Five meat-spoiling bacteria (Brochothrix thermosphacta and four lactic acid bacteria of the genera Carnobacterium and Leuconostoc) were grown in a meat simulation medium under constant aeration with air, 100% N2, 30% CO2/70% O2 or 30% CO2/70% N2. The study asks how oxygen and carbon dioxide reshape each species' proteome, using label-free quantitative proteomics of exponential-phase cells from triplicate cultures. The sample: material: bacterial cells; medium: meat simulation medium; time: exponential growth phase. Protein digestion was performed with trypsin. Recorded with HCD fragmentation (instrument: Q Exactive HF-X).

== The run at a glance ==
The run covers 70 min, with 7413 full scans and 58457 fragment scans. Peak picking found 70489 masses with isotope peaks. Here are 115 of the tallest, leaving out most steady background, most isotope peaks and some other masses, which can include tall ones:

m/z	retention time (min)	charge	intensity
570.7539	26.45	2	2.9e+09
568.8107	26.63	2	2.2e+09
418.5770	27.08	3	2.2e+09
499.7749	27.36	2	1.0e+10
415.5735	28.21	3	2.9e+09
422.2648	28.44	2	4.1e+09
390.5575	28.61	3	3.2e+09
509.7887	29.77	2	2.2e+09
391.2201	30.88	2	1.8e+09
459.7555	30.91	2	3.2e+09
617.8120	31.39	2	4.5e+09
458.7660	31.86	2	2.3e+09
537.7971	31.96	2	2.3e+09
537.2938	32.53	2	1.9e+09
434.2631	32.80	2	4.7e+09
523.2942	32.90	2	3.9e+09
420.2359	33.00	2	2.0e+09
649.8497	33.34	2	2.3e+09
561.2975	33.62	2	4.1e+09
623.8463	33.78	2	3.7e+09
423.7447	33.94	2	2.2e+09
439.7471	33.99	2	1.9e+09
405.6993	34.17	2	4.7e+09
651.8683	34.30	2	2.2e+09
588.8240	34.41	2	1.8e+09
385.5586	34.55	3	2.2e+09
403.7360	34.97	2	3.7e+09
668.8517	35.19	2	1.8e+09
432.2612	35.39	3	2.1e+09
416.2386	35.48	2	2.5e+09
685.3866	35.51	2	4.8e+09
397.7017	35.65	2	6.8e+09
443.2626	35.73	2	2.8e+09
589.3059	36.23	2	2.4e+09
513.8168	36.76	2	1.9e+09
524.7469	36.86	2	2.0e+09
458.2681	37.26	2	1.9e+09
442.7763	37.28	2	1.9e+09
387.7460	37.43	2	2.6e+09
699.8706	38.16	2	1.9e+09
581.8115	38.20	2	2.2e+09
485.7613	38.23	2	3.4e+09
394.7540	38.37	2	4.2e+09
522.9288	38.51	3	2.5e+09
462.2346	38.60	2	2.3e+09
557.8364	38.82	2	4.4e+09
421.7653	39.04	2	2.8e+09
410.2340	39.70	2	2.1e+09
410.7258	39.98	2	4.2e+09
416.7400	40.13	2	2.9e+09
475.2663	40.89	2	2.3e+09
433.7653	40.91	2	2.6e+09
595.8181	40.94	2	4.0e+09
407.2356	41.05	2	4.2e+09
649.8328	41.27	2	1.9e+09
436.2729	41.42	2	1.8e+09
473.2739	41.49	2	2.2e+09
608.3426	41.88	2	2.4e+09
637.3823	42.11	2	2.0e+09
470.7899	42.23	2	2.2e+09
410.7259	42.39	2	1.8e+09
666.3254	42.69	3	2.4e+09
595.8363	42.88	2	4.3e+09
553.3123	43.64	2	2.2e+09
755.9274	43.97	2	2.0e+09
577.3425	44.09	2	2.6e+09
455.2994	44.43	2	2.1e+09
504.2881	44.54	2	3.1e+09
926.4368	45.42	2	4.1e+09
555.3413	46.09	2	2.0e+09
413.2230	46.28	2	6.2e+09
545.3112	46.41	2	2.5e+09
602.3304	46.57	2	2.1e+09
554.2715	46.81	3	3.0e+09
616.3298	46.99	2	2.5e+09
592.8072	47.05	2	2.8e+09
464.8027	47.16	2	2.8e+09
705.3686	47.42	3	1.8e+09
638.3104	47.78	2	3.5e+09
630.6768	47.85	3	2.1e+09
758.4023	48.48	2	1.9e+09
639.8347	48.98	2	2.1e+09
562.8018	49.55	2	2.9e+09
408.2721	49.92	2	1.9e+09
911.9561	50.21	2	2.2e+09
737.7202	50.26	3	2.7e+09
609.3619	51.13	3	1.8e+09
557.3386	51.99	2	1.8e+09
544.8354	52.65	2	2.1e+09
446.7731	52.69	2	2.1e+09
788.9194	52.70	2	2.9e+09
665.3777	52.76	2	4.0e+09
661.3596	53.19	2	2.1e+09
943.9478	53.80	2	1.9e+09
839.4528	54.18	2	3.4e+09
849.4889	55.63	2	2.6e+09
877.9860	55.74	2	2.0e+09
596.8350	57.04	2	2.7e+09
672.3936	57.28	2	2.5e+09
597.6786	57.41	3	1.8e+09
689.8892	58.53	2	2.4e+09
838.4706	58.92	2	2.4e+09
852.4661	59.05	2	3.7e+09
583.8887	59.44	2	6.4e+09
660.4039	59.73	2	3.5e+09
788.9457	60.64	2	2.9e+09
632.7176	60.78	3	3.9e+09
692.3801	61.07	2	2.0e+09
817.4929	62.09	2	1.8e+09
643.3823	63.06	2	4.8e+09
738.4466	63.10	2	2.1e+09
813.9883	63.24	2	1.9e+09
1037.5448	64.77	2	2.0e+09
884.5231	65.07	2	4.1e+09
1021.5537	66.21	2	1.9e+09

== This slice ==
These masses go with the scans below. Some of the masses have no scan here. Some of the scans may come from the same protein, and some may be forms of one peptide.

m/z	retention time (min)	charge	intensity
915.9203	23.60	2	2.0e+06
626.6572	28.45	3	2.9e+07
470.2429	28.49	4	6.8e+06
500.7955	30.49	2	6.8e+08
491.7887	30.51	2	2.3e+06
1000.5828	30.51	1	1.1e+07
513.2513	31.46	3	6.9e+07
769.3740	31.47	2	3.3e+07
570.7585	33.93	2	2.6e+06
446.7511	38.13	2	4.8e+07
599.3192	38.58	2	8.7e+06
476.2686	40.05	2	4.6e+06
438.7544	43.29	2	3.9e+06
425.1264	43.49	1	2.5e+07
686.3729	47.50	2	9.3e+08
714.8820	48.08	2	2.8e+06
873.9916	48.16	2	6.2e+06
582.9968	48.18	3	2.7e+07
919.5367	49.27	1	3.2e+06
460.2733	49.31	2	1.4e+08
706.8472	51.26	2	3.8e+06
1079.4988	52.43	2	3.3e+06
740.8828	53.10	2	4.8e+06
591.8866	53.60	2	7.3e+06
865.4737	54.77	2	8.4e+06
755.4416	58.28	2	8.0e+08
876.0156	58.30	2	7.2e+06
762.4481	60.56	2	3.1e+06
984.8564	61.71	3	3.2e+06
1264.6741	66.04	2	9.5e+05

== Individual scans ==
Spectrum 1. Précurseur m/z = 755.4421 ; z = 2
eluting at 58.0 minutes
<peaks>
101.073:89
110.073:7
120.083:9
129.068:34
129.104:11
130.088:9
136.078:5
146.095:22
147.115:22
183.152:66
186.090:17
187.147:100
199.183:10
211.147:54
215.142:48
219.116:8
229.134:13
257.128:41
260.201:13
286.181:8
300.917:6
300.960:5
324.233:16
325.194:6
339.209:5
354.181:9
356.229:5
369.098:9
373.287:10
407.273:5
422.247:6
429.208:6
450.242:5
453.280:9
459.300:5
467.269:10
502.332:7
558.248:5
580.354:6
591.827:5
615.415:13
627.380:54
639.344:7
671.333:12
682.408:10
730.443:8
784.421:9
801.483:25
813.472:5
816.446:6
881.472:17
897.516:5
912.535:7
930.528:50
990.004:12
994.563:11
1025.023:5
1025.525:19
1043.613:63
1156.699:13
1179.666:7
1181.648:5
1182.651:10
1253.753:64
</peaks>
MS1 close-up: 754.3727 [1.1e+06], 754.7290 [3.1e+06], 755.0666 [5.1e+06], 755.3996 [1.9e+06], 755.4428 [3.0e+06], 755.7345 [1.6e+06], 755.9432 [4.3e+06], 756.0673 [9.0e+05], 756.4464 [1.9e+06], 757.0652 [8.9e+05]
Assigned peaks: y1 +K (147.12), y2 +I (260.20), y3 +L (373.29), y4 +E (502.33), y5 +L (615.42), y6 +D (730.44), y7 +A (801.48), y8 +E (930.53), y9 +I (1043.61), y10 +I (1156.70), y11 +P (1253.75), y11 2+ (627.38), b2 +AG (129.07), b3 +Q (257.13), b4 +P (354.18), b5 +I (467.27), b6 +I (580.35), y1-H2O (129.10), y1-NH3 (130.09), y12-H2O 2+ (682.41), b5-NH3 (450.24), a2 (101.07), a3 (229.13), PI-CO internal (183.15), GQ internal (186.09), PI internal (211.15), PII internal (324.23), QPI internal (339.21), PIIE internal (453.28), PIIEAD internal (639.34)
Best hit: AGQPIIEADLELIK
Conf.: 99%
From: PTS glucose transporter subunit IIA (ypqE, A0A1D2KY84)

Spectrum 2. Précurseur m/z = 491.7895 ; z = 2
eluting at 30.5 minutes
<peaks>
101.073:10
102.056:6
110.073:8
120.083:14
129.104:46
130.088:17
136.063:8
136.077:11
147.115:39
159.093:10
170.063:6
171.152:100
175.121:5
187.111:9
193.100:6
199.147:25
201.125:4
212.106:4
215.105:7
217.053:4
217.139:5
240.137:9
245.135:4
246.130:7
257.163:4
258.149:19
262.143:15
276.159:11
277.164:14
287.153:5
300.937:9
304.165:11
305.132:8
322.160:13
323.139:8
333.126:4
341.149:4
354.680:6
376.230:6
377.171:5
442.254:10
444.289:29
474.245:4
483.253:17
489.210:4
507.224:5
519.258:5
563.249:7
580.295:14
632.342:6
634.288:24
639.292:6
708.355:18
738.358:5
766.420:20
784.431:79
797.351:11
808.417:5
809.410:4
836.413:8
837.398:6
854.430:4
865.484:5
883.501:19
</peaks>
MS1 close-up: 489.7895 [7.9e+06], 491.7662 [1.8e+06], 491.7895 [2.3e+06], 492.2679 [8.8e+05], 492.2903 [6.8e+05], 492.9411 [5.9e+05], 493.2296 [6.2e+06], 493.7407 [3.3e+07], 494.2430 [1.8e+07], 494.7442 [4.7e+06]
Assigned peaks: y1 +K (147.12), y4 +PSI (444.29), y7 +ET(-h2o)Q (784.43), y8 +V (883.50), y8 2+ (442.25), b2 +VV (199.15), y1-H2O (129.10), y1-NH3 (130.09), y7-H2O (766.42), y8-H2O (865.48), a2 (171.15), SI internal (201.13), T(-h2o)Q internal (212.11), ET(-h2o)Q-H2O internal (323.14), ET(-h2o)Q internal (341.15), immonium Q (101.07), immonium E (102.06)
Best hit: VVET(-h2o)QPSIK
Conf.: 20%
Other contenders: VVE(-h2o)TQPSIK 15%
The doubt is over which residue is modified.
From: Elongation factor P (efp, A0A1D2LCJ3), if the peptide is right

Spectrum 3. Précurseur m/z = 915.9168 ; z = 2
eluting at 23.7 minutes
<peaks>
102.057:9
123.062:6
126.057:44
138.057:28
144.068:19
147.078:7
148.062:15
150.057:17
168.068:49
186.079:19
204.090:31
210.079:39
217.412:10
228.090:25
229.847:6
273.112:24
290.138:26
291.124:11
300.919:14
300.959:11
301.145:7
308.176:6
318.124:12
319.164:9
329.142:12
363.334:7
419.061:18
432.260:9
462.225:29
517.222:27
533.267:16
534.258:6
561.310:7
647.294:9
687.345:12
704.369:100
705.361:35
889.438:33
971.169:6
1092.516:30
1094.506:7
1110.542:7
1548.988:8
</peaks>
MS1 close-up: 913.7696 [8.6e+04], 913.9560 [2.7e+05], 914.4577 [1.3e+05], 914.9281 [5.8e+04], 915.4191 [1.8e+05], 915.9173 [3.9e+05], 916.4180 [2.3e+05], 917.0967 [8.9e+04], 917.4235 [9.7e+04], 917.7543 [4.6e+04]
Assigned peaks: none made
Best hit: none found

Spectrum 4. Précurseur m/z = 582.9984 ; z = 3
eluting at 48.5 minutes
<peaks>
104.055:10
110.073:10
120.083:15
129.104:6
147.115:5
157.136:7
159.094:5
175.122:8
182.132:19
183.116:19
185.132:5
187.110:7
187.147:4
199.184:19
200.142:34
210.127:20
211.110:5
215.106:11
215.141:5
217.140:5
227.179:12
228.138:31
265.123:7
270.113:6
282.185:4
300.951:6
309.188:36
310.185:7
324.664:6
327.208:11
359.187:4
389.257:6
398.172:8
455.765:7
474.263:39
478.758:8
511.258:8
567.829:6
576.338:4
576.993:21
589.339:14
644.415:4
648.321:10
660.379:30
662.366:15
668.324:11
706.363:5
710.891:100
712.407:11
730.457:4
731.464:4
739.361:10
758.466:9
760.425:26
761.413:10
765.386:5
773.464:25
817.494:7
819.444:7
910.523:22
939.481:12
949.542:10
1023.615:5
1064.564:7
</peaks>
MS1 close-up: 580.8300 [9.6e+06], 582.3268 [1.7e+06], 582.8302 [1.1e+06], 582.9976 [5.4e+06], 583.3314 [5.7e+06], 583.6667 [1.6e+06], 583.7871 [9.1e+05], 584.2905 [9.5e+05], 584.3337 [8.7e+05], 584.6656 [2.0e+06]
Assigned peaks: y1 +R (175.12), y3 +IT (389.26), y5 +AE (589.34), y6 +A (660.38), y7 +L (773.46), y8 +H (910.52), y8 2+ (455.77), y9 +L (1023.62), y10 2+ +Q (576.34), y12 2+ +GD (662.37), y13 2+ +P (710.89), y13 3+ (474.26), y14 2+ +V (760.43), b2 +QV (228.14), b3 +V (327.21), y10-NH3 2+ (567.83), b2-H2O (210.13), b2-NH3 (211.11), b7-H2O (706.36), b8-H2O (819.44), b9-H2O 2+ (478.76), a2 (200.14), precursor-H2O 3+ (576.99), LA-CO internal (157.14), LA internal (185.13), IT-CO internal (187.15), IT internal (215.14), PGD internal (270.11), PGDQ internal (398.17), PGDQL internal (511.26), PGDQLH internal (648.32), immonium H (110.07)
Best hit: QVVPGDQLHLAAEITR
Conf.: 99%
From: 3-hydroxyacyl-[acyl-carrier-protein] dehydratase FabZ (fabZ, A0A1D2K5T4)

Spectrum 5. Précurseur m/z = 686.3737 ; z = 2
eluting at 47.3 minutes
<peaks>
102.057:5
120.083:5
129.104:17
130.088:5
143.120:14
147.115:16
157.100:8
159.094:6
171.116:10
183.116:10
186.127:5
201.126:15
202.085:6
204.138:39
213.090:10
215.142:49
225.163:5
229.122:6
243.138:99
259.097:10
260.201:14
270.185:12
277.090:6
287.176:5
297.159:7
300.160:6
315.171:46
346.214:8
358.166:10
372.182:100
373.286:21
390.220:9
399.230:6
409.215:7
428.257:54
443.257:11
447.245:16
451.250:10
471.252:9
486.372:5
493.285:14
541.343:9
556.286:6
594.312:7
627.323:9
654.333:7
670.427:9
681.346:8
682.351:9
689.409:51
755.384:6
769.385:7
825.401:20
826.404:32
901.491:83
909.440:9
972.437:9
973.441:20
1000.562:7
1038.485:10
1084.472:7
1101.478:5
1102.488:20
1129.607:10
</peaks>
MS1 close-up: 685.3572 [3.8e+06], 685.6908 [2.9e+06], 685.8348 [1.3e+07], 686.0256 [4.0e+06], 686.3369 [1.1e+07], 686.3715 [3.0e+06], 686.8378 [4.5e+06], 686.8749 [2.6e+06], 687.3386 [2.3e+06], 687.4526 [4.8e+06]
Assigned peaks: y1 +K (147.12), y3 +AQ (346.21), y4 +F (493.29), y6 +PV (689.41), y8 +PD (901.49), y8 2+ (451.25), y9 +V (1000.56), y10 +E (1129.61), b2 +IE (243.14), b3 +E (372.18), b4 +V (471.25), y1-H2O (129.10), y1-NH3 (130.09), a2 (215.14), a4 (443.26), EV-CO internal (201.13), PD internal (213.09), EV internal (229.12), EE internal (259.10), EEV internal (358.17), VPDP internal (409.22), PDPVF internal (556.29), PDPVFA internal (627.32), immonium E (102.06), immonium F (120.08)
Best hit: IEEVPDPVFAQK
Conf.: 99%
From: PTS glucose transporter subunit IIA (ypqE, A0A1D2KY84)
Probably mixed in: VGIEM(ox)GSSFGWGK/2 at m/z 685.84, with b2 (157.10), y2 (204.14), b3 (270.19), y3 (390.22), b4 (399.23), y4 (447.25), y5 (594.31), y6 (681.35), y8 (825.40), y9 (972.44), y10 (1101.48)

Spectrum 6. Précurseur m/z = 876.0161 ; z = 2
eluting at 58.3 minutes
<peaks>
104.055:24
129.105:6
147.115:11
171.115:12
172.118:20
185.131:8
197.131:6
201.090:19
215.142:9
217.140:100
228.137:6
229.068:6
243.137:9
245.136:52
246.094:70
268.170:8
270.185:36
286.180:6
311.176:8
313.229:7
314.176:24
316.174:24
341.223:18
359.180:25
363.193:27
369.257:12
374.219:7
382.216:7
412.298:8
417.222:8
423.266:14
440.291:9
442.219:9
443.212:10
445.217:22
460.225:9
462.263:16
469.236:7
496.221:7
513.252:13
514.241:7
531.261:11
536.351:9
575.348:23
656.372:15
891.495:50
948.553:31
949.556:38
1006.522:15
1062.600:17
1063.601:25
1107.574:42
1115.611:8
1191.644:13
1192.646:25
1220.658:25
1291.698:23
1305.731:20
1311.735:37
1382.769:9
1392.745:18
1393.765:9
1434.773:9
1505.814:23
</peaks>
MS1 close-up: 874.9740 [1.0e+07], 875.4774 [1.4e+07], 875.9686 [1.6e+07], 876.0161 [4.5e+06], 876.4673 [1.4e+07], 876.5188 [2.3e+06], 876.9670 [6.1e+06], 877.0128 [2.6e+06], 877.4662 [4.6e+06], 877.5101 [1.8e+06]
Assigned peaks: y1 +K (147.12), y10 (1115.61), y12 +PV (1311.74), y12 2+ (656.37), y13 +A (1382.77), b2 +GI (171.12), b3 +V (270.19), b4 +V (369.26), b5 +A (440.29), y1-H2O (129.11), a5 (412.30)
Best hit: GIVVAPVDGEIIQIAEK
Conf.: 85%
From: PTS glucose transporter subunit IIA (ypqE, A0A1D2KY84)

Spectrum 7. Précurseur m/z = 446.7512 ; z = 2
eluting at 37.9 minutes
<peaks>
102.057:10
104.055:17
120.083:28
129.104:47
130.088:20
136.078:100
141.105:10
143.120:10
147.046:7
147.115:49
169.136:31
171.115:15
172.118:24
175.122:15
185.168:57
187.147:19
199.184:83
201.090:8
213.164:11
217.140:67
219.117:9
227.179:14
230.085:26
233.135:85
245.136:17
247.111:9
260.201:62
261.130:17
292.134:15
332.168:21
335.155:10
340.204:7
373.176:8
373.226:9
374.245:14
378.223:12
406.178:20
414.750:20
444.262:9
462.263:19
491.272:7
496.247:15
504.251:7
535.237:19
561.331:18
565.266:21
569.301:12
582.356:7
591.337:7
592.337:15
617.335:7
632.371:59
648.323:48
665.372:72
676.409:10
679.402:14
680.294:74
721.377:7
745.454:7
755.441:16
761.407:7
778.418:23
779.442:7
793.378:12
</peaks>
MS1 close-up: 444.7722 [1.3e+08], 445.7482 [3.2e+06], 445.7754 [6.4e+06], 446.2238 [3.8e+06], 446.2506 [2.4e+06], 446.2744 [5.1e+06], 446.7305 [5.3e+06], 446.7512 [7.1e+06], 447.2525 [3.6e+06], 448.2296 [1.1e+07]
Assigned peaks: y1 +K (147.12), y2 +L (260.20), y4 +SD (462.26), y5 +V (561.33), y6 +A (632.37), y7 +I (745.45), b2 +M(ox)I (261.13), b3 +A (332.17), y1-H2O (129.10), y1-NH3 (130.09), b6-CH4SO (569.30), a2 (233.14), precursor-CH4SO 2+ (414.75), AVSD internal (373.18), immonium M (104.06)
Best hit: M(ox)IAVSDLK
Conf.: 99%
From: Elongation factor P (efp, A0A1D2LCJ3)

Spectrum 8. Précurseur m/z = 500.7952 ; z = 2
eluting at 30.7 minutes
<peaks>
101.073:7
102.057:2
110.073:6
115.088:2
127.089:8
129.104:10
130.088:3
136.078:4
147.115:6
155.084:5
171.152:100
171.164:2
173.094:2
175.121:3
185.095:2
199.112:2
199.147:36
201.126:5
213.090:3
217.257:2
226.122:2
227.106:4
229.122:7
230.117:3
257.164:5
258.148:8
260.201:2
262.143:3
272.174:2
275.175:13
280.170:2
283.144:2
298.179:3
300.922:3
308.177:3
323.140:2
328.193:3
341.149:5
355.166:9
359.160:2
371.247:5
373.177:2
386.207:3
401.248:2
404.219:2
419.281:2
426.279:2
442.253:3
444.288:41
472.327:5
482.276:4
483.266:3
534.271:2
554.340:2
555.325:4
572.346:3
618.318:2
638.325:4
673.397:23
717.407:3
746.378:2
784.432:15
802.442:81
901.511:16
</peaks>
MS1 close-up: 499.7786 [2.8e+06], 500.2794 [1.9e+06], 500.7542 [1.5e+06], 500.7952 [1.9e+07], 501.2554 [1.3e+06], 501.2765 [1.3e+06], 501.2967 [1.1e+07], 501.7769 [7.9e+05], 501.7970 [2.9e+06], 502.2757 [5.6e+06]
Assigned peaks: y1 +K (147.12), y2 +I (260.20), y4 +PS (444.29), y5 +Q (572.35), y6 +T (673.40), y7 +E (802.44), y8 +V (901.51), b2 +VV (199.15), b3 +E (328.19), y1-H2O (129.10), y1-NH3 (130.09), y4-H2O (426.28), y5-H2O (554.34), y5-NH3 (555.33), y7-H2O (784.43), y8-H2O 2+ (442.25), a2 (171.15), PS internal (185.10), SI internal (201.13), QP internal (226.12), VE internal (229.12), TQ internal (230.12), PSI-H2O internal (280.17), PSI internal (298.18), ETQ-H2O internal (341.15), ETQ internal (359.16), immonium Q (101.07), immonium E (102.06)
Best hit: VVETQPSIK
Conf.: 99%
From: Elongation factor P (efp, A0A1D2LCJ3)

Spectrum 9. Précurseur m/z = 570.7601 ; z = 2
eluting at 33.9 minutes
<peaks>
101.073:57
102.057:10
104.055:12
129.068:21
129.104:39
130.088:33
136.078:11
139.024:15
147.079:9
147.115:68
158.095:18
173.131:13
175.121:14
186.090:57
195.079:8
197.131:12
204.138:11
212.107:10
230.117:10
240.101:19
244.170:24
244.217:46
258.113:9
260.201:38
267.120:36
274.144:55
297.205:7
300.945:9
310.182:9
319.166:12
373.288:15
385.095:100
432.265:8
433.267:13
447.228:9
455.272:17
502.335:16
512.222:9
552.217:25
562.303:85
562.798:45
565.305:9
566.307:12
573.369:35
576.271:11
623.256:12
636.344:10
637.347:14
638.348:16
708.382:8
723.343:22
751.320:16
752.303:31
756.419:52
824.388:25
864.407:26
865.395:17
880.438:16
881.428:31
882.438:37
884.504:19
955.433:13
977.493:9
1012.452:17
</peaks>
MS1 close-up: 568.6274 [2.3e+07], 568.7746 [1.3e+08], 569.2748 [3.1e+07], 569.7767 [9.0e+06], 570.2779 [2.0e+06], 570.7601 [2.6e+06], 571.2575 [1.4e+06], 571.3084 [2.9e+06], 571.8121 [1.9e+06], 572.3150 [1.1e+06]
Assigned peaks: y1 +K (147.12), y2 +G (204.14), y3 +D (319.17), y4 +Q (447.23), y5 +E (576.27), y6 +F (723.34), y7 +T (824.39), y8 +M (955.43), y9 +G (1012.45), b1 +(cam)-A (129.07), b2 +G (186.09), y1-H2O (129.10), y1-NH3 (130.09), a1 (101.07), a2 (158.10), immonium E (102.06), immonium M (104.06)
Best hit: (cam)-AGMTFEQDGK
Conf.: 85%
From: Elongation factor P (efp, A0A1D2LCJ3)

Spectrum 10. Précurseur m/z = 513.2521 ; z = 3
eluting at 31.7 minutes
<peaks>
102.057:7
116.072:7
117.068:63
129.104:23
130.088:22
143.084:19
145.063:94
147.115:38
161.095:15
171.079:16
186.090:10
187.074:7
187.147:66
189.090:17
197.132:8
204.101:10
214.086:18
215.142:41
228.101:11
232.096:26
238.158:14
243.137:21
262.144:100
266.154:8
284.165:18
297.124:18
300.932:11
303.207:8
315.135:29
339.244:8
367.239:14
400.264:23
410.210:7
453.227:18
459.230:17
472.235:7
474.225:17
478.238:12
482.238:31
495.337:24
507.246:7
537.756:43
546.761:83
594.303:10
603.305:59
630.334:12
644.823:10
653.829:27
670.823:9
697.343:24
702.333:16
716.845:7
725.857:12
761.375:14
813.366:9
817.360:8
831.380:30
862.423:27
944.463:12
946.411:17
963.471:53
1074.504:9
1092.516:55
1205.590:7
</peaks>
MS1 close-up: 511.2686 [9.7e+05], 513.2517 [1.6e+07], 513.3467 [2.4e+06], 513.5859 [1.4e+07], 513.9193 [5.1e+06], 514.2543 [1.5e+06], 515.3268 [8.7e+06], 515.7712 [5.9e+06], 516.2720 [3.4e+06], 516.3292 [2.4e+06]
Assigned peaks: y1 +K (147.12), y2 +D (262.14), y3 2+ +D (189.09), y4 +P (474.23), y5 +R (630.33), y6 +M (761.38), y7 +T (862.42), y8 +T (963.47), y8 2+ (482.24), y9 +E (1092.52), y9 2+ (546.76), y10 2+ +I (603.31), y11 2+ +T (653.83), y12 2+ +S (697.34), y13 2+ +G (725.86), b2 +SG (145.06), b3 +S (232.10), y1-H2O (129.10), y1-NH3 (130.09), y9-H2O (1074.50), y9-H2O 2+ (537.76), y10-H2O 2+ (594.30), y11-H2O 2+ (644.82), y13-H2O 2+ (716.85), b3-H2O (214.09), b4-H2O (315.14), a2 (117.07), a3 (204.10), precursor-H2O 3+ (507.25), TI-CO internal (187.15), TI-H2O internal (197.13), TI internal (215.14), IE internal (243.14), immonium E (102.06)
Best hit: SGSTIETTMRPDDK
Conf.: 99%
From: Elongation factor P (efp, A0A1D2LCJ3)

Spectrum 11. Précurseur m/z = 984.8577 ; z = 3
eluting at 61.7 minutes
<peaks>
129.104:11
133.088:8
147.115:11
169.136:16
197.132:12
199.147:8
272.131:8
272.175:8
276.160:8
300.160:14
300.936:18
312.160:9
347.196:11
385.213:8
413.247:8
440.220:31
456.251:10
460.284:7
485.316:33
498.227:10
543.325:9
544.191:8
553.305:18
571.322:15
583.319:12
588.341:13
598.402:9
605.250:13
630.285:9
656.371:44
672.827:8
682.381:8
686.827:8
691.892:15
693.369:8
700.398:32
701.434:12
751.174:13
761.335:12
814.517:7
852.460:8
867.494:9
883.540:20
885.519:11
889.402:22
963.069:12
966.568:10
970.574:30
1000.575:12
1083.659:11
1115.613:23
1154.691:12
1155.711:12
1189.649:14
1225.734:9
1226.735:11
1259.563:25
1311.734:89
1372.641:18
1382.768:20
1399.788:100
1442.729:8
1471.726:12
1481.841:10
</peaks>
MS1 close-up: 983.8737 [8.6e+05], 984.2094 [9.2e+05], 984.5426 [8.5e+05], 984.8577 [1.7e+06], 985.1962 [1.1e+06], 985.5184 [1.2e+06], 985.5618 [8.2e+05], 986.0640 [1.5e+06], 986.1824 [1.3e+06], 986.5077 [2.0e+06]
Against scan 6, this peptide measures about 1201.53 Da heavier. The peaks in common include that scan's y1, y10, y12, y12 2+ and y13. Moved by the same mass: that scan's b2 to 1372.64 (b14 here), b3 to 1471.73 (b15 here).
Assigned peaks: y1 +K (147.12), y2 +E (276.16), y3 +A (347.20), y4 +I (460.28), y5 +Q (588.34), y6 +I (701.43), y7 +I (814.52), y9 +GE (1000.58), y10 +D (1115.61), y12 +PV (1311.73), y12 2+ (656.37), y13 +A (1382.77), y13 2+ (691.89), y14 +V (1481.84), b6 (605.25), b8 +GV (761.34), b9 +Q (889.40), b13 (1259.56), b14 +I (1372.64), b15 +V (1471.73), y1-H2O (129.10), y5-NH3 (571.32), y17-NH3 2+ (867.49), GEI internal (300.16), PVD internal (312.16), N(deam)GIV internal (385.21), GEII internal (413.25), PVDGE internal (498.23), PTN(deam)GIV internal (583.32)
Best hit: MMGEGVGVQPTN(deam)GIVVAPVDGEIIQIAEK
Conf.: 90%
From: PTS glucose transporter subunit IIA (ypqE, A0A1D2KY84)

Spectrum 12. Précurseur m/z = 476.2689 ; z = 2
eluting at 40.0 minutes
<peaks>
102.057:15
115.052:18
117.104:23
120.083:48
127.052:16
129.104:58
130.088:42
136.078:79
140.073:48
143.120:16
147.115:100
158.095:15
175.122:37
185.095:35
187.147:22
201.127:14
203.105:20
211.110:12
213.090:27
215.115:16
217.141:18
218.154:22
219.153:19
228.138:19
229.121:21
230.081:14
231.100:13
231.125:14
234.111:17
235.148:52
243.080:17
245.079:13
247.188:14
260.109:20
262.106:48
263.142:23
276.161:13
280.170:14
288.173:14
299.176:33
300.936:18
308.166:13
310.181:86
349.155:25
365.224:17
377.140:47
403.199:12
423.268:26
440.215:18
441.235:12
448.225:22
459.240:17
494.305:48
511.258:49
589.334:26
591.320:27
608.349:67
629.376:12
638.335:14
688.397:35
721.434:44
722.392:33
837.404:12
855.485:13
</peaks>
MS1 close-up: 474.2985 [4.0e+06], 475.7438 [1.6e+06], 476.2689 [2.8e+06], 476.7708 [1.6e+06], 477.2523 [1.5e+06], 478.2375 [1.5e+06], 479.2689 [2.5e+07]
Assigned peaks: y1 +K (147.12), y2 +Y (310.18), y3 +L (423.27), y4 +A (494.31), y5 +N (608.35), y6 +L (721.43), b2 +ET (231.10), y1-H2O (129.10), y1-NH3 (130.09), y5-NH3 (591.32), b2-H2O (213.09), b5-H2O (511.26), a1 (102.06), a2 (203.11), LNA internal (299.18), immonium Y (136.08)
Best hit: ETLNALYK
Conf.: 99%
From: Ribosomal RNA small subunit methyltransferase I (rsmI, A0A1D2LGR4)

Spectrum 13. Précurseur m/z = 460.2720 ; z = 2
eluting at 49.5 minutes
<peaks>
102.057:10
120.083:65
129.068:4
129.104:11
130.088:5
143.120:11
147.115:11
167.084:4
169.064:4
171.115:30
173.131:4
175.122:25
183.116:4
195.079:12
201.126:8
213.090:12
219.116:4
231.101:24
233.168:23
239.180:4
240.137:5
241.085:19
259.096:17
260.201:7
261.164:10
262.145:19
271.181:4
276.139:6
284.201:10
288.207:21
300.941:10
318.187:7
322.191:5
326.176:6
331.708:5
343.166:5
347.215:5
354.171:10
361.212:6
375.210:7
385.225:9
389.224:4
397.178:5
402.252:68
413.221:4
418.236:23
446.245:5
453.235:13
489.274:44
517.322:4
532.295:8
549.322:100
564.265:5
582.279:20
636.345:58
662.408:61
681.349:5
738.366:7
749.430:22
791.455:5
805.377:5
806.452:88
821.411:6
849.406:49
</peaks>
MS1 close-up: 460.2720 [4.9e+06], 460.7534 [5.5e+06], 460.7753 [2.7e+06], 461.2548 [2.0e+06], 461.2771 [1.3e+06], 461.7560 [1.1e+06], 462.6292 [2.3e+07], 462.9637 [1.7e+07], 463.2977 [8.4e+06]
Assigned peaks: y1 +K (147.12), y2 +D (262.15), y3 +V (361.21), y4 +G (418.24), y5 +A (489.27), y6 +F (636.35), y7 +L (749.43), y8 +G (806.45), b2 +IG (171.12), b3 +L (284.20), y1-H2O (129.10), y1-NH3 (130.09), a2 (143.12), FAG internal (276.14), GLF internal (318.19), AGVD internal (343.17), FAGV internal (375.21), GLFA internal (389.22), immonium F (120.08)
Best hit: IGLFAGVDK
Conf.: 99%
From: 3-hydroxyacyl-[acyl-carrier-protein] dehydratase FabZ (fabZ, A0A1D2K5T4)
Probably mixed in: EELFNLR/2 at m/z 460.75, with y1 (175.12), b2 (259.10), y2 (288.21), y3 (402.25), y4 (549.32), y5 (662.41), y6 (791.46)

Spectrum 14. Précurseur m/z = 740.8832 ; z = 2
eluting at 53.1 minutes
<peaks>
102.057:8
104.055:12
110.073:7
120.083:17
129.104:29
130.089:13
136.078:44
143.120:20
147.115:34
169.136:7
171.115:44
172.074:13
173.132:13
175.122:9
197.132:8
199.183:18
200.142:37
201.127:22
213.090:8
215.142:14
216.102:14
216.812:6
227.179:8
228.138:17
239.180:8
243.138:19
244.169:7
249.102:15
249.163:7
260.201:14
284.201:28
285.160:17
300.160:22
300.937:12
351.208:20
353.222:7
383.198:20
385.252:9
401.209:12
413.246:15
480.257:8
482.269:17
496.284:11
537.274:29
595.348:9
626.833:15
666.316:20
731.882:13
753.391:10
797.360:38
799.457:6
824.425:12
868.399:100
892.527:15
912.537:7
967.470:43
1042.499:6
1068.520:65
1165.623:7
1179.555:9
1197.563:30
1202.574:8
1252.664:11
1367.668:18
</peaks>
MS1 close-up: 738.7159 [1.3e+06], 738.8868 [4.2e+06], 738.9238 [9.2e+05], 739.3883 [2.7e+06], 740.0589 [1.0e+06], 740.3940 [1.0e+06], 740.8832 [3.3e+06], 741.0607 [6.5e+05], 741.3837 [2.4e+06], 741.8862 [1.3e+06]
Assigned peaks: y1 +K (147.12), y3 +GF (351.21), y4 +E (480.26), y5 +G (537.27), y6 +E (666.32), y7 +M (797.36), y8 +A (868.40), y9 +V (967.47), y10 +T (1068.52), y11 +E (1197.56), y13 +GL (1367.67), b2 +IG (171.12), b3 +L (284.20), b4 +E (413.25), y1-H2O (129.10), y1-NH3 (130.09), y11-H2O (1179.56), b5-H2O (496.28), b6-H2O (595.35), a2 (143.12), a4 (385.25), precursor-H2O 2+ (731.88), TV-CO internal (173.13), TV internal (201.13), LE-CO internal (215.14), LE internal (243.14), GLE internal (300.16), GLET internal (401.21), immonium E (102.06), immonium M (104.06), immonium F (120.08)
Best hit: IGLETVAMEGEGFK
Conf.: 99%
From: PTS glucose transporter subunit IIA (ypqE, A0A1D2KY84)

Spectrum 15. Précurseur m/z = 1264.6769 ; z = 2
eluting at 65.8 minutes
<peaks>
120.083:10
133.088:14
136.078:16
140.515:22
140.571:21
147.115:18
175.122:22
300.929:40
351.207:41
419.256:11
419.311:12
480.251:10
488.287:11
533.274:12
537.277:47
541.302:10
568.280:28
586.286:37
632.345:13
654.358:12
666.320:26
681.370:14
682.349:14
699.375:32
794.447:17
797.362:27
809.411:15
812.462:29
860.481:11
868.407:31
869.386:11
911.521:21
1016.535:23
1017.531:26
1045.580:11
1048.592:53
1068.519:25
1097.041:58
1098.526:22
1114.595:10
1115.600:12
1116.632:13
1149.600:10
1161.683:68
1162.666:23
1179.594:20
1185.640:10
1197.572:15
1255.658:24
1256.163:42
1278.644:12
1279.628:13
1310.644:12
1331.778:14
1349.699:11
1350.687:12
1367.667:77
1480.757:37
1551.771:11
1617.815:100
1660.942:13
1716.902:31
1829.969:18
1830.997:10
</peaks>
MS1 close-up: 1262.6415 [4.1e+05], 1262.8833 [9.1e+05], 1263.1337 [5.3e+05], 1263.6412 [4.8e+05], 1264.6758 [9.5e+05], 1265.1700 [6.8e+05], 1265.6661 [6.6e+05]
Compared with scan 14, this peptide measures about 1047.59 Da heavier. Recurring here: scan 14's y4, y5, y6, y7, y8, y10, y11 and y13. Shifted by that mass: that scan's b3 to 1331.78 (b13 here).
Assigned peaks: y1 +K (147.12), y3 +GF (351.21), y4 +E (480.25), y5 +G (537.28), y6 +E (666.32), y7 +M (797.36), y8 +A (868.41), y10 +TV (1068.52), y11 +E (1197.57), y12 +L (1310.64), y13 +G (1367.67), y14 +I (1480.76), y15 +H (1617.82), y15 2+ (809.41), y16 +V (1716.90), y17 +L (1829.97), y22 2+ (1185.64), b6 (586.29), b7 +I (699.38), b8 +L (812.46), b9 +V (911.52), b10 +H (1048.59), b11 +I (1161.68), b13 +GL (1331.78), b16 +ETV (1660.94), b6-H2O (568.28), b7-H2O (681.37), b7-NH3 (682.35), b8-H2O (794.45), b20-NH3 2+ (1016.54), precursor-H2O 2+ (1255.66), precursor-NH3 2+ (1256.16), immonium F (120.08)
Best hit: SALGQEILVHIGLETVAMEGEGFK
Conf.: 99%
From: PTS glucose transporter subunit IIA (ypqE, A0A1D2KY84)

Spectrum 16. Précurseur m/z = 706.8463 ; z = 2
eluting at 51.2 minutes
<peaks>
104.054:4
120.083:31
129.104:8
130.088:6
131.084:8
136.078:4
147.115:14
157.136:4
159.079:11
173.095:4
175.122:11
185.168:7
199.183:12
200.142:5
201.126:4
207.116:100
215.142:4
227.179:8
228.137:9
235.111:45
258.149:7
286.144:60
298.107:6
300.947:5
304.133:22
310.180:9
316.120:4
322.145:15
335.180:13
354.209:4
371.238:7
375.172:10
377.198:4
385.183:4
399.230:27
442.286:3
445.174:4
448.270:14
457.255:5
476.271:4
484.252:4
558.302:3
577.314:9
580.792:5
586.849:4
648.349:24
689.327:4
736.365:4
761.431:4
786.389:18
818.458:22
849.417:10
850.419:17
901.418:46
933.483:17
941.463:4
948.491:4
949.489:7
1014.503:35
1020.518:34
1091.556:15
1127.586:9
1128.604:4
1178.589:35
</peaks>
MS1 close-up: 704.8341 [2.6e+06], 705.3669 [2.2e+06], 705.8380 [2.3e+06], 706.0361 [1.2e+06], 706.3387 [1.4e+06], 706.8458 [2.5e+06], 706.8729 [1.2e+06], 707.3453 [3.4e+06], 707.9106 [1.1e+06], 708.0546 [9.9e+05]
Assigned peaks: none made
Best hit: unassigned

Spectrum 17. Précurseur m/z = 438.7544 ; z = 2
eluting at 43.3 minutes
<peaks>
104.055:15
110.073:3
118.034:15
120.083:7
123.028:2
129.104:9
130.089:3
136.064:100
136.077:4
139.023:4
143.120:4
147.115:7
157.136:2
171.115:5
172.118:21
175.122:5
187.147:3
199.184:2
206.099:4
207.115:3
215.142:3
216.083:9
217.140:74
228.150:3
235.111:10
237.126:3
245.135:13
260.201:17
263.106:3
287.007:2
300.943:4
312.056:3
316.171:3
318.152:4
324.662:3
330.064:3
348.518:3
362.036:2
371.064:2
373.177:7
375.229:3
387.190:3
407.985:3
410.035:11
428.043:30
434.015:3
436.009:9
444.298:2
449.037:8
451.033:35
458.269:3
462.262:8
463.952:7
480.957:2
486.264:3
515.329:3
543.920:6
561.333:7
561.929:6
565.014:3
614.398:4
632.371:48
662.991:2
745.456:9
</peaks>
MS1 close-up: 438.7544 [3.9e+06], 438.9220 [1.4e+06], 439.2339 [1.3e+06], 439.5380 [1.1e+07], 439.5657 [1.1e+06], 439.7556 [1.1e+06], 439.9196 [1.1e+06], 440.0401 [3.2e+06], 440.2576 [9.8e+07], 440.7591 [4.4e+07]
Compared with scan 7, this peptide measures about 15.99 Da lighter. The peaks in common include scan 7's y1, y2, y4, y5, y6 and y7. Moved by the same mass: that scan's b2 to 245.14, b3 to 316.17.
Assigned peaks: y1 +K (147.12), y2 +L (260.20), y3 +D (375.23), y4 +S (462.26), y5 +V (561.33), y6 +A (632.37), y7 +I (745.46), b2 +MI (245.14), b3 +A (316.17), y1-H2O (129.10), y1-NH3 (130.09), a2 (217.14), AVSD internal (373.18), immonium M (104.06)
Best hit: MIAVSDLK
Conf.: 99%
From: Elongation factor P (efp, A0A1D2LCJ3)

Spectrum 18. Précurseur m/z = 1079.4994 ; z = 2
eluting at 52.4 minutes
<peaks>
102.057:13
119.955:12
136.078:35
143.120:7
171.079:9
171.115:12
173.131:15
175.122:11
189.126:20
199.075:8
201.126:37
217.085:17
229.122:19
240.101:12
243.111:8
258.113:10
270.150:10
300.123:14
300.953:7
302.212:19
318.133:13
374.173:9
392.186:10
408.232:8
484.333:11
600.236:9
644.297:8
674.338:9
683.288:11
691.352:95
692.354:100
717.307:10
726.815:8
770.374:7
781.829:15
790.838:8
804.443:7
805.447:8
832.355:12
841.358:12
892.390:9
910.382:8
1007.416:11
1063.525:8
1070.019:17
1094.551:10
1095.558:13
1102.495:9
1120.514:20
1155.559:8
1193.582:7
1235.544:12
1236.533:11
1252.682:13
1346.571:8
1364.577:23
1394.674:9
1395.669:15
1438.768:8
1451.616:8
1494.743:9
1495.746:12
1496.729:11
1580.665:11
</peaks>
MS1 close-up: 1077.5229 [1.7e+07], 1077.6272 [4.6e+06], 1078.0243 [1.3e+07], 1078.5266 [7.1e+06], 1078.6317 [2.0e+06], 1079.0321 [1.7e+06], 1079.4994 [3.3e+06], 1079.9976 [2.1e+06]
Assigned peaks: y2 +GL (189.13), y3 +L (302.21), b2 +EV (229.12), b3 +Y (392.19), b7 (892.39), b8 +D (1007.42), b9 +I (1120.51), b10 +D (1235.54), b11 +E (1364.58), b12 +S (1451.62), b13 +E (1580.67), b13 2+ (790.84), b14 2+ +T (841.36), y2-H2O (171.12), b3-H2O (374.17), b9-H2O (1102.50), b11-H2O (1346.57), b12-H2O 2+ (717.31), b13-H2O 2+ (781.83), b14-H2O 2+ (832.36), a1 (102.06), a2 (201.13), SET-H2O internal (300.12), SET internal (318.13), immonium Y (136.08)
Best hit: EVYAEYHDIDESETSSLGL selected as M+1
Conf.: 99%
From: Ribosomal RNA small subunit methyltransferase I (rsmI, A0A1D2LGR4)

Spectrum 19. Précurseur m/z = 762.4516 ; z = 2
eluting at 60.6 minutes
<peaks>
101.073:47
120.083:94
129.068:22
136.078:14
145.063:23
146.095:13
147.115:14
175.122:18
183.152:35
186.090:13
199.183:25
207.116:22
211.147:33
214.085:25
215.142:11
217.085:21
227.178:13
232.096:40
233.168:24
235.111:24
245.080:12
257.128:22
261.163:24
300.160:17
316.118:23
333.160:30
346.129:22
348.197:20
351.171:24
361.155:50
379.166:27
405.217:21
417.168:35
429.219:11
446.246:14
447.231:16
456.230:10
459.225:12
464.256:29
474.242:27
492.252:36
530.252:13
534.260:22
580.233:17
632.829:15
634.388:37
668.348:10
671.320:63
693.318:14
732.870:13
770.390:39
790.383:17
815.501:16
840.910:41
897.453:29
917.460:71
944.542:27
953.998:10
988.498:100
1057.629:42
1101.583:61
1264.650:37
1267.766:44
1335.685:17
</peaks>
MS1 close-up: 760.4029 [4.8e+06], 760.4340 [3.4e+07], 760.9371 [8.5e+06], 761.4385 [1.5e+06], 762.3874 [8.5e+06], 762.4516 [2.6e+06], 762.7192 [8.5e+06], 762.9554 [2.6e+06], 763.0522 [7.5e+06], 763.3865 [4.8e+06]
Assigned peaks: none made
Best hit: unidentified

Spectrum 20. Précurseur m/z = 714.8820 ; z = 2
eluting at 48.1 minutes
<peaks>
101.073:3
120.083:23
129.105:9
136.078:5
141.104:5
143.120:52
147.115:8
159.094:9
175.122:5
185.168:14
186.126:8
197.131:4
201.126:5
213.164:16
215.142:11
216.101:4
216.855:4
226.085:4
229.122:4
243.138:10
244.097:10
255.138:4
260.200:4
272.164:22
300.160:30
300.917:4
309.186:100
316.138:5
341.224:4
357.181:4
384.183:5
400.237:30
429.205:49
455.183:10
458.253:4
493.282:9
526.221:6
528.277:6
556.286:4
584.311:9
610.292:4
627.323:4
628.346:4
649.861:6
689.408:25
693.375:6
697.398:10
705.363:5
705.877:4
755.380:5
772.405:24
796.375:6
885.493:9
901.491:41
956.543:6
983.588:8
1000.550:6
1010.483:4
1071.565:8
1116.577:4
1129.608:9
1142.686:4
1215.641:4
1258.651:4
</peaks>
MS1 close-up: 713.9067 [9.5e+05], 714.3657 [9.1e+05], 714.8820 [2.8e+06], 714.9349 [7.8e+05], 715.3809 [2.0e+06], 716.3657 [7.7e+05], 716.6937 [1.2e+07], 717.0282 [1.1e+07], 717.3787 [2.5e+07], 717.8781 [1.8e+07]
Relative to scan 5, the neutral mass is about 57.02 Da heavier. Recurring here: scan 5's y1, y4, y6, y8 and y10. Moved by the same mass: that scan's b2 to 300.16, b3 to 429.21, b4 to 528.28.
Assigned peaks: y1 +K (147.12), y4 +FAQ (493.28), y6 +PV (689.41), y8 +PD (901.49), y10 +EV (1129.61), y11 +E (1258.65), b2 +(cam)-IE (300.16), b3 +E (429.21), b4 +V (528.28), y1-H2O (129.11), a1 (143.12), a2 (272.16), precursor-H2O 2+ (705.88), VP internal (197.13), EV-CO internal (201.13), EV internal (229.12), PDPVF internal (556.29), PDPVFA internal (627.32), immonium Q (101.07), immonium F (120.08)
Best hit: (cam)-IEEVPDPVFAQK
Conf.: 90%
From: PTS glucose transporter subunit IIA (ypqE, A0A1D2KY84)

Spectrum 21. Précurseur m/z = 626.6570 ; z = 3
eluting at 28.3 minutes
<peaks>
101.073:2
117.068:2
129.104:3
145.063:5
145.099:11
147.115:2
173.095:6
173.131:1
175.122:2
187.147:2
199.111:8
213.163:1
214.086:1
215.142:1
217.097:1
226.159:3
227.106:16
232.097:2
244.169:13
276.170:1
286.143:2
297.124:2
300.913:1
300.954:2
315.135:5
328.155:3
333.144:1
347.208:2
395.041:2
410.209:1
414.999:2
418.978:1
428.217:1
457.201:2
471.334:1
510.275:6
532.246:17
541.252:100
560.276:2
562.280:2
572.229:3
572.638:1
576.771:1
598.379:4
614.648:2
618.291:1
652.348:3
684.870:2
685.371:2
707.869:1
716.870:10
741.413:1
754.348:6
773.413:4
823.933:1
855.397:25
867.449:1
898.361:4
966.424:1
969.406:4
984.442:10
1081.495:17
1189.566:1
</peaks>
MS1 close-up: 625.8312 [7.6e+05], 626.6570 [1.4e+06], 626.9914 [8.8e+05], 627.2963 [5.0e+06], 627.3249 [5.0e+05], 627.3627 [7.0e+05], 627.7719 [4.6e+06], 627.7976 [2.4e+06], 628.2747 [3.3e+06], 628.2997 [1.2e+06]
Relative to scan 10, the neutral mass is about 340.21 Da heavier. Shared peaks include scan 10's b2, b3 and y1. Shifted by that mass, divided by the ion's charge: that scan's y8 2+ to 652.35 (y11 2+ here), y9 2+ to 716.87 (y12 2+ here), y10 2+ to 773.41 (y13 2+ here), y11 2+ to 823.93 (y14 2+ here), y12 2+ to 867.45 (y15 2+ here).
Assigned peaks: y1 +K (147.12), y2 +P (244.17), y4 +KV (471.33), y11 2+ (652.35), y12 2+ +E (716.87), y13 2+ +I (773.41), y14 2+ +T (823.93), y15 2+ +S (867.45), b2 +SG (145.06), b3 +S (232.10), b4 +T (333.14), y1-H2O (129.10), y2-H2O (226.16), y12-CH4SO 2+ (684.87), y12-H2O 2+ (707.87), y13-CH4SO 2+ (741.41), b3-H2O (214.09), b4-H2O (315.14), b5-H2O (428.22), b10-NH3 2+ (532.25), a2 (117.07), y12-CH4SO 2+ M+1 (685.37)
Best hit: SGSTIETTM(ox)RPDDKVPK
Conf.: 99%
From: Elongation factor P (efp, A0A1D2LCJ3)
Probably mixed in: TAPETEDYATR/2 at m/z 627.30, with b2 (173.10), y1 (175.12), y2 (276.17), y3 (347.21), y4 (510.28), y6 (754.35), y7 (855.40), y8 (984.44), y9 (1081.50)

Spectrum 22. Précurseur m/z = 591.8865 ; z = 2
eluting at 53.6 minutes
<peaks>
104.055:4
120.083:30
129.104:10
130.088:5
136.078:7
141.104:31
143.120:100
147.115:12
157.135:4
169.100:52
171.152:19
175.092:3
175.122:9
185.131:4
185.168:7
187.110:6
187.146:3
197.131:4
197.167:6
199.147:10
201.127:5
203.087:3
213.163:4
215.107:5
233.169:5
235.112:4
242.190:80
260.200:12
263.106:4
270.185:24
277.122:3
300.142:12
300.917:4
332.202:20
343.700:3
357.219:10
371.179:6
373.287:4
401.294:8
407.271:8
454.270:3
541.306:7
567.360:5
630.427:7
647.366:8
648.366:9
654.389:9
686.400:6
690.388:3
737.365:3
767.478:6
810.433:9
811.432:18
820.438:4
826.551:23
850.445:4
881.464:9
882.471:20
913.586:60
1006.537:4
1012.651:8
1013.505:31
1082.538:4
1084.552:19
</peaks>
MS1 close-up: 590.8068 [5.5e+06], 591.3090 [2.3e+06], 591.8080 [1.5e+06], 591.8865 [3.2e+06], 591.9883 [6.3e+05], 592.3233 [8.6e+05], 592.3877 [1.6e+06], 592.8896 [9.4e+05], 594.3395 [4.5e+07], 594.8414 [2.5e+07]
Assigned peaks: y1 +K (147.12), y2 +I (260.20), y3 +L (373.29), y6 +TGV (630.43), y8 +PV (826.55), y9 +S (913.59), y10 +V (1012.65), b2 +(cam)-IV (270.19), b3 +S (357.22), b4 +P (454.27), b6 +VT (654.39), y1-H2O (129.10), y1-NH3 (130.09), a1 (143.12), a2 (242.19), VS-H2O internal (169.10), VL-CO internal (185.17), VS internal (187.11), PV internal (197.13), VT internal (201.13), VL internal (213.16), PVTGVL internal (567.36)
Best hit: (cam)-IVSPVTGVLIK
Conf.: 90%
From: PTS glucose transporter subunit IIA (ypqE, A0A1D2KY84)

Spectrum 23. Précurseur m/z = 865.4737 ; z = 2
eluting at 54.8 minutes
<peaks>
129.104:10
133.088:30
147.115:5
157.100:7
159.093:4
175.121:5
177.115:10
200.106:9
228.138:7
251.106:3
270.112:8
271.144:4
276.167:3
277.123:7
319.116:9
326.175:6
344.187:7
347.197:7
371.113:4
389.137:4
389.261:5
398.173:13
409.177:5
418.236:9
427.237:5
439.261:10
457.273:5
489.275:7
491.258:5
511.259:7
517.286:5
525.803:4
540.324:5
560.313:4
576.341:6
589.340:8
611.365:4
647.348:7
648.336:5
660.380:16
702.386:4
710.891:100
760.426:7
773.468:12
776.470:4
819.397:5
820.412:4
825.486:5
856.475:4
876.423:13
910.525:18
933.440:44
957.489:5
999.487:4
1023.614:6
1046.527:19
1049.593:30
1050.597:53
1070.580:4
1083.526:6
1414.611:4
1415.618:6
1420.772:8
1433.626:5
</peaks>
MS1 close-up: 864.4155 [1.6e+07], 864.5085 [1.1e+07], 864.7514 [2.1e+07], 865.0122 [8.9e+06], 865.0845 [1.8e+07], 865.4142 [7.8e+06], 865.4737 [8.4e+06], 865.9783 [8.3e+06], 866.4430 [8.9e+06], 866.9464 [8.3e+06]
Relative to scan 4, this peptide measures about 17.04 Da lighter. Recurring here: that scan's y5, y6, y7, y8, y9, y10 2+, y13 2+ and y14 2+.
Assigned peaks: y1 +R (175.12), y2 +T (276.17), y3 +I (389.26), y5 +AE (589.34), y6 +A (660.38), y7 +L (773.47), y8 +H (910.53), y9 +L (1023.61), y10 2+ +Q (576.34), y13 +PGD (1420.77), y13 2+ (710.89), y14 2+ +V (760.43), b9 (957.49), b10 +L (1070.58), y13-NH3 2+ (702.39), precursor-H2O 2+ (856.48), PGD internal (270.11), EIT-H2O internal (326.18), EIT internal (344.19), PGDQ internal (398.17), PGDQL internal (511.26)
Best hit: (pyro)-QVVPGDQLHLAAEITR
Conf.: 90%
From: 3-hydroxyacyl-[acyl-carrier-protein] dehydratase FabZ (fabZ, A0A1D2K5T4)

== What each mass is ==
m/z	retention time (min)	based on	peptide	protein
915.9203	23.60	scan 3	unknown	-
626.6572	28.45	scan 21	SGSTIETTM(ox)RPDDKVPK	efp
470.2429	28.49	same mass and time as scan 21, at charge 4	SGSTIETTM(ox)RPDDKVPK	efp
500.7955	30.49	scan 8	VVETQPSIK	efp
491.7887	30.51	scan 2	VVET(-h2o)QPSIK (only a guess)	efp, if the peptide is right
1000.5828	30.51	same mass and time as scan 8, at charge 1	VVETQPSIK	efp
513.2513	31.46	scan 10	SGSTIETTMRPDDK	efp
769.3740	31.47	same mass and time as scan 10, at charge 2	SGSTIETTMRPDDK	efp
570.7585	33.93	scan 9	(cam)-AGMTFEQDGK	efp
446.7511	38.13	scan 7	M(ox)IAVSDLK	efp
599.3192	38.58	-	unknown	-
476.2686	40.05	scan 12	ETLNALYK	rsmI
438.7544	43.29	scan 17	MIAVSDLK	efp
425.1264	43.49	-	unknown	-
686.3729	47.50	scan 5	IEEVPDPVFAQK	ypqE
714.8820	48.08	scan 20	(cam)-IEEVPDPVFAQK	ypqE
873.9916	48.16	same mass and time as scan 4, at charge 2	QVVPGDQLHLAAEITR	fabZ
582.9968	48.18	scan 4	QVVPGDQLHLAAEITR	fabZ
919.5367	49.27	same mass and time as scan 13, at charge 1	IGLFAGVDK	fabZ
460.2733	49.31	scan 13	IGLFAGVDK	fabZ
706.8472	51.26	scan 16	unknown	-
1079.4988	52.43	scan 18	EVYAEYHDIDESETSSLGL selected as M+1	rsmI
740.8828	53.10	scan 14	IGLETVAMEGEGFK	ypqE
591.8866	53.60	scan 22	(cam)-IVSPVTGVLIK	ypqE
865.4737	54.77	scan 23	(pyro)-QVVPGDQLHLAAEITR	fabZ
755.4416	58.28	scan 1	AGQPIIEADLELIK	ypqE
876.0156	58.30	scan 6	GIVVAPVDGEIIQIAEK	ypqE
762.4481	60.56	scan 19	unknown	-
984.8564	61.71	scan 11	MMGEGVGVQPTN(deam)GIVVAPVDGEIIQIAEK	ypqE
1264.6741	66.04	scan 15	SALGQEILVHIGLETVAMEGEGFK	ypqE

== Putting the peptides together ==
- Scans 1, 5, 6, 11, 14, 15, 20 and 22: 7 peptides of PTS glucose transporter subunit IIA (ypqE, A0A1D2KY84). These scans cover residues 17-68, 77-100 and 111-124 of its 167 residues.
- Scans 4, 13 and 23: 2 peptides of 3-hydroxyacyl-[acyl-carrier-protein] dehydratase FabZ (fabZ, A0A1D2K5T4). These scans cover residues 81-89 and 95-110 of its 141 residues.
- Scans 7, 8, 9, 10, 17 and 21: 5 peptides of Elongation factor P (efp, A0A1D2LCJ3). These scans cover residues 1-18, 46-62 and 133-141 of its 187 residues. Scan 2 may belong here too.
- Scans 12 and 18: 2 peptides of Ribosomal RNA small subunit methyltransferase I (rsmI, A0A1D2LGR4). These scans cover residues 178-185 and 281-299 of its 299 residues.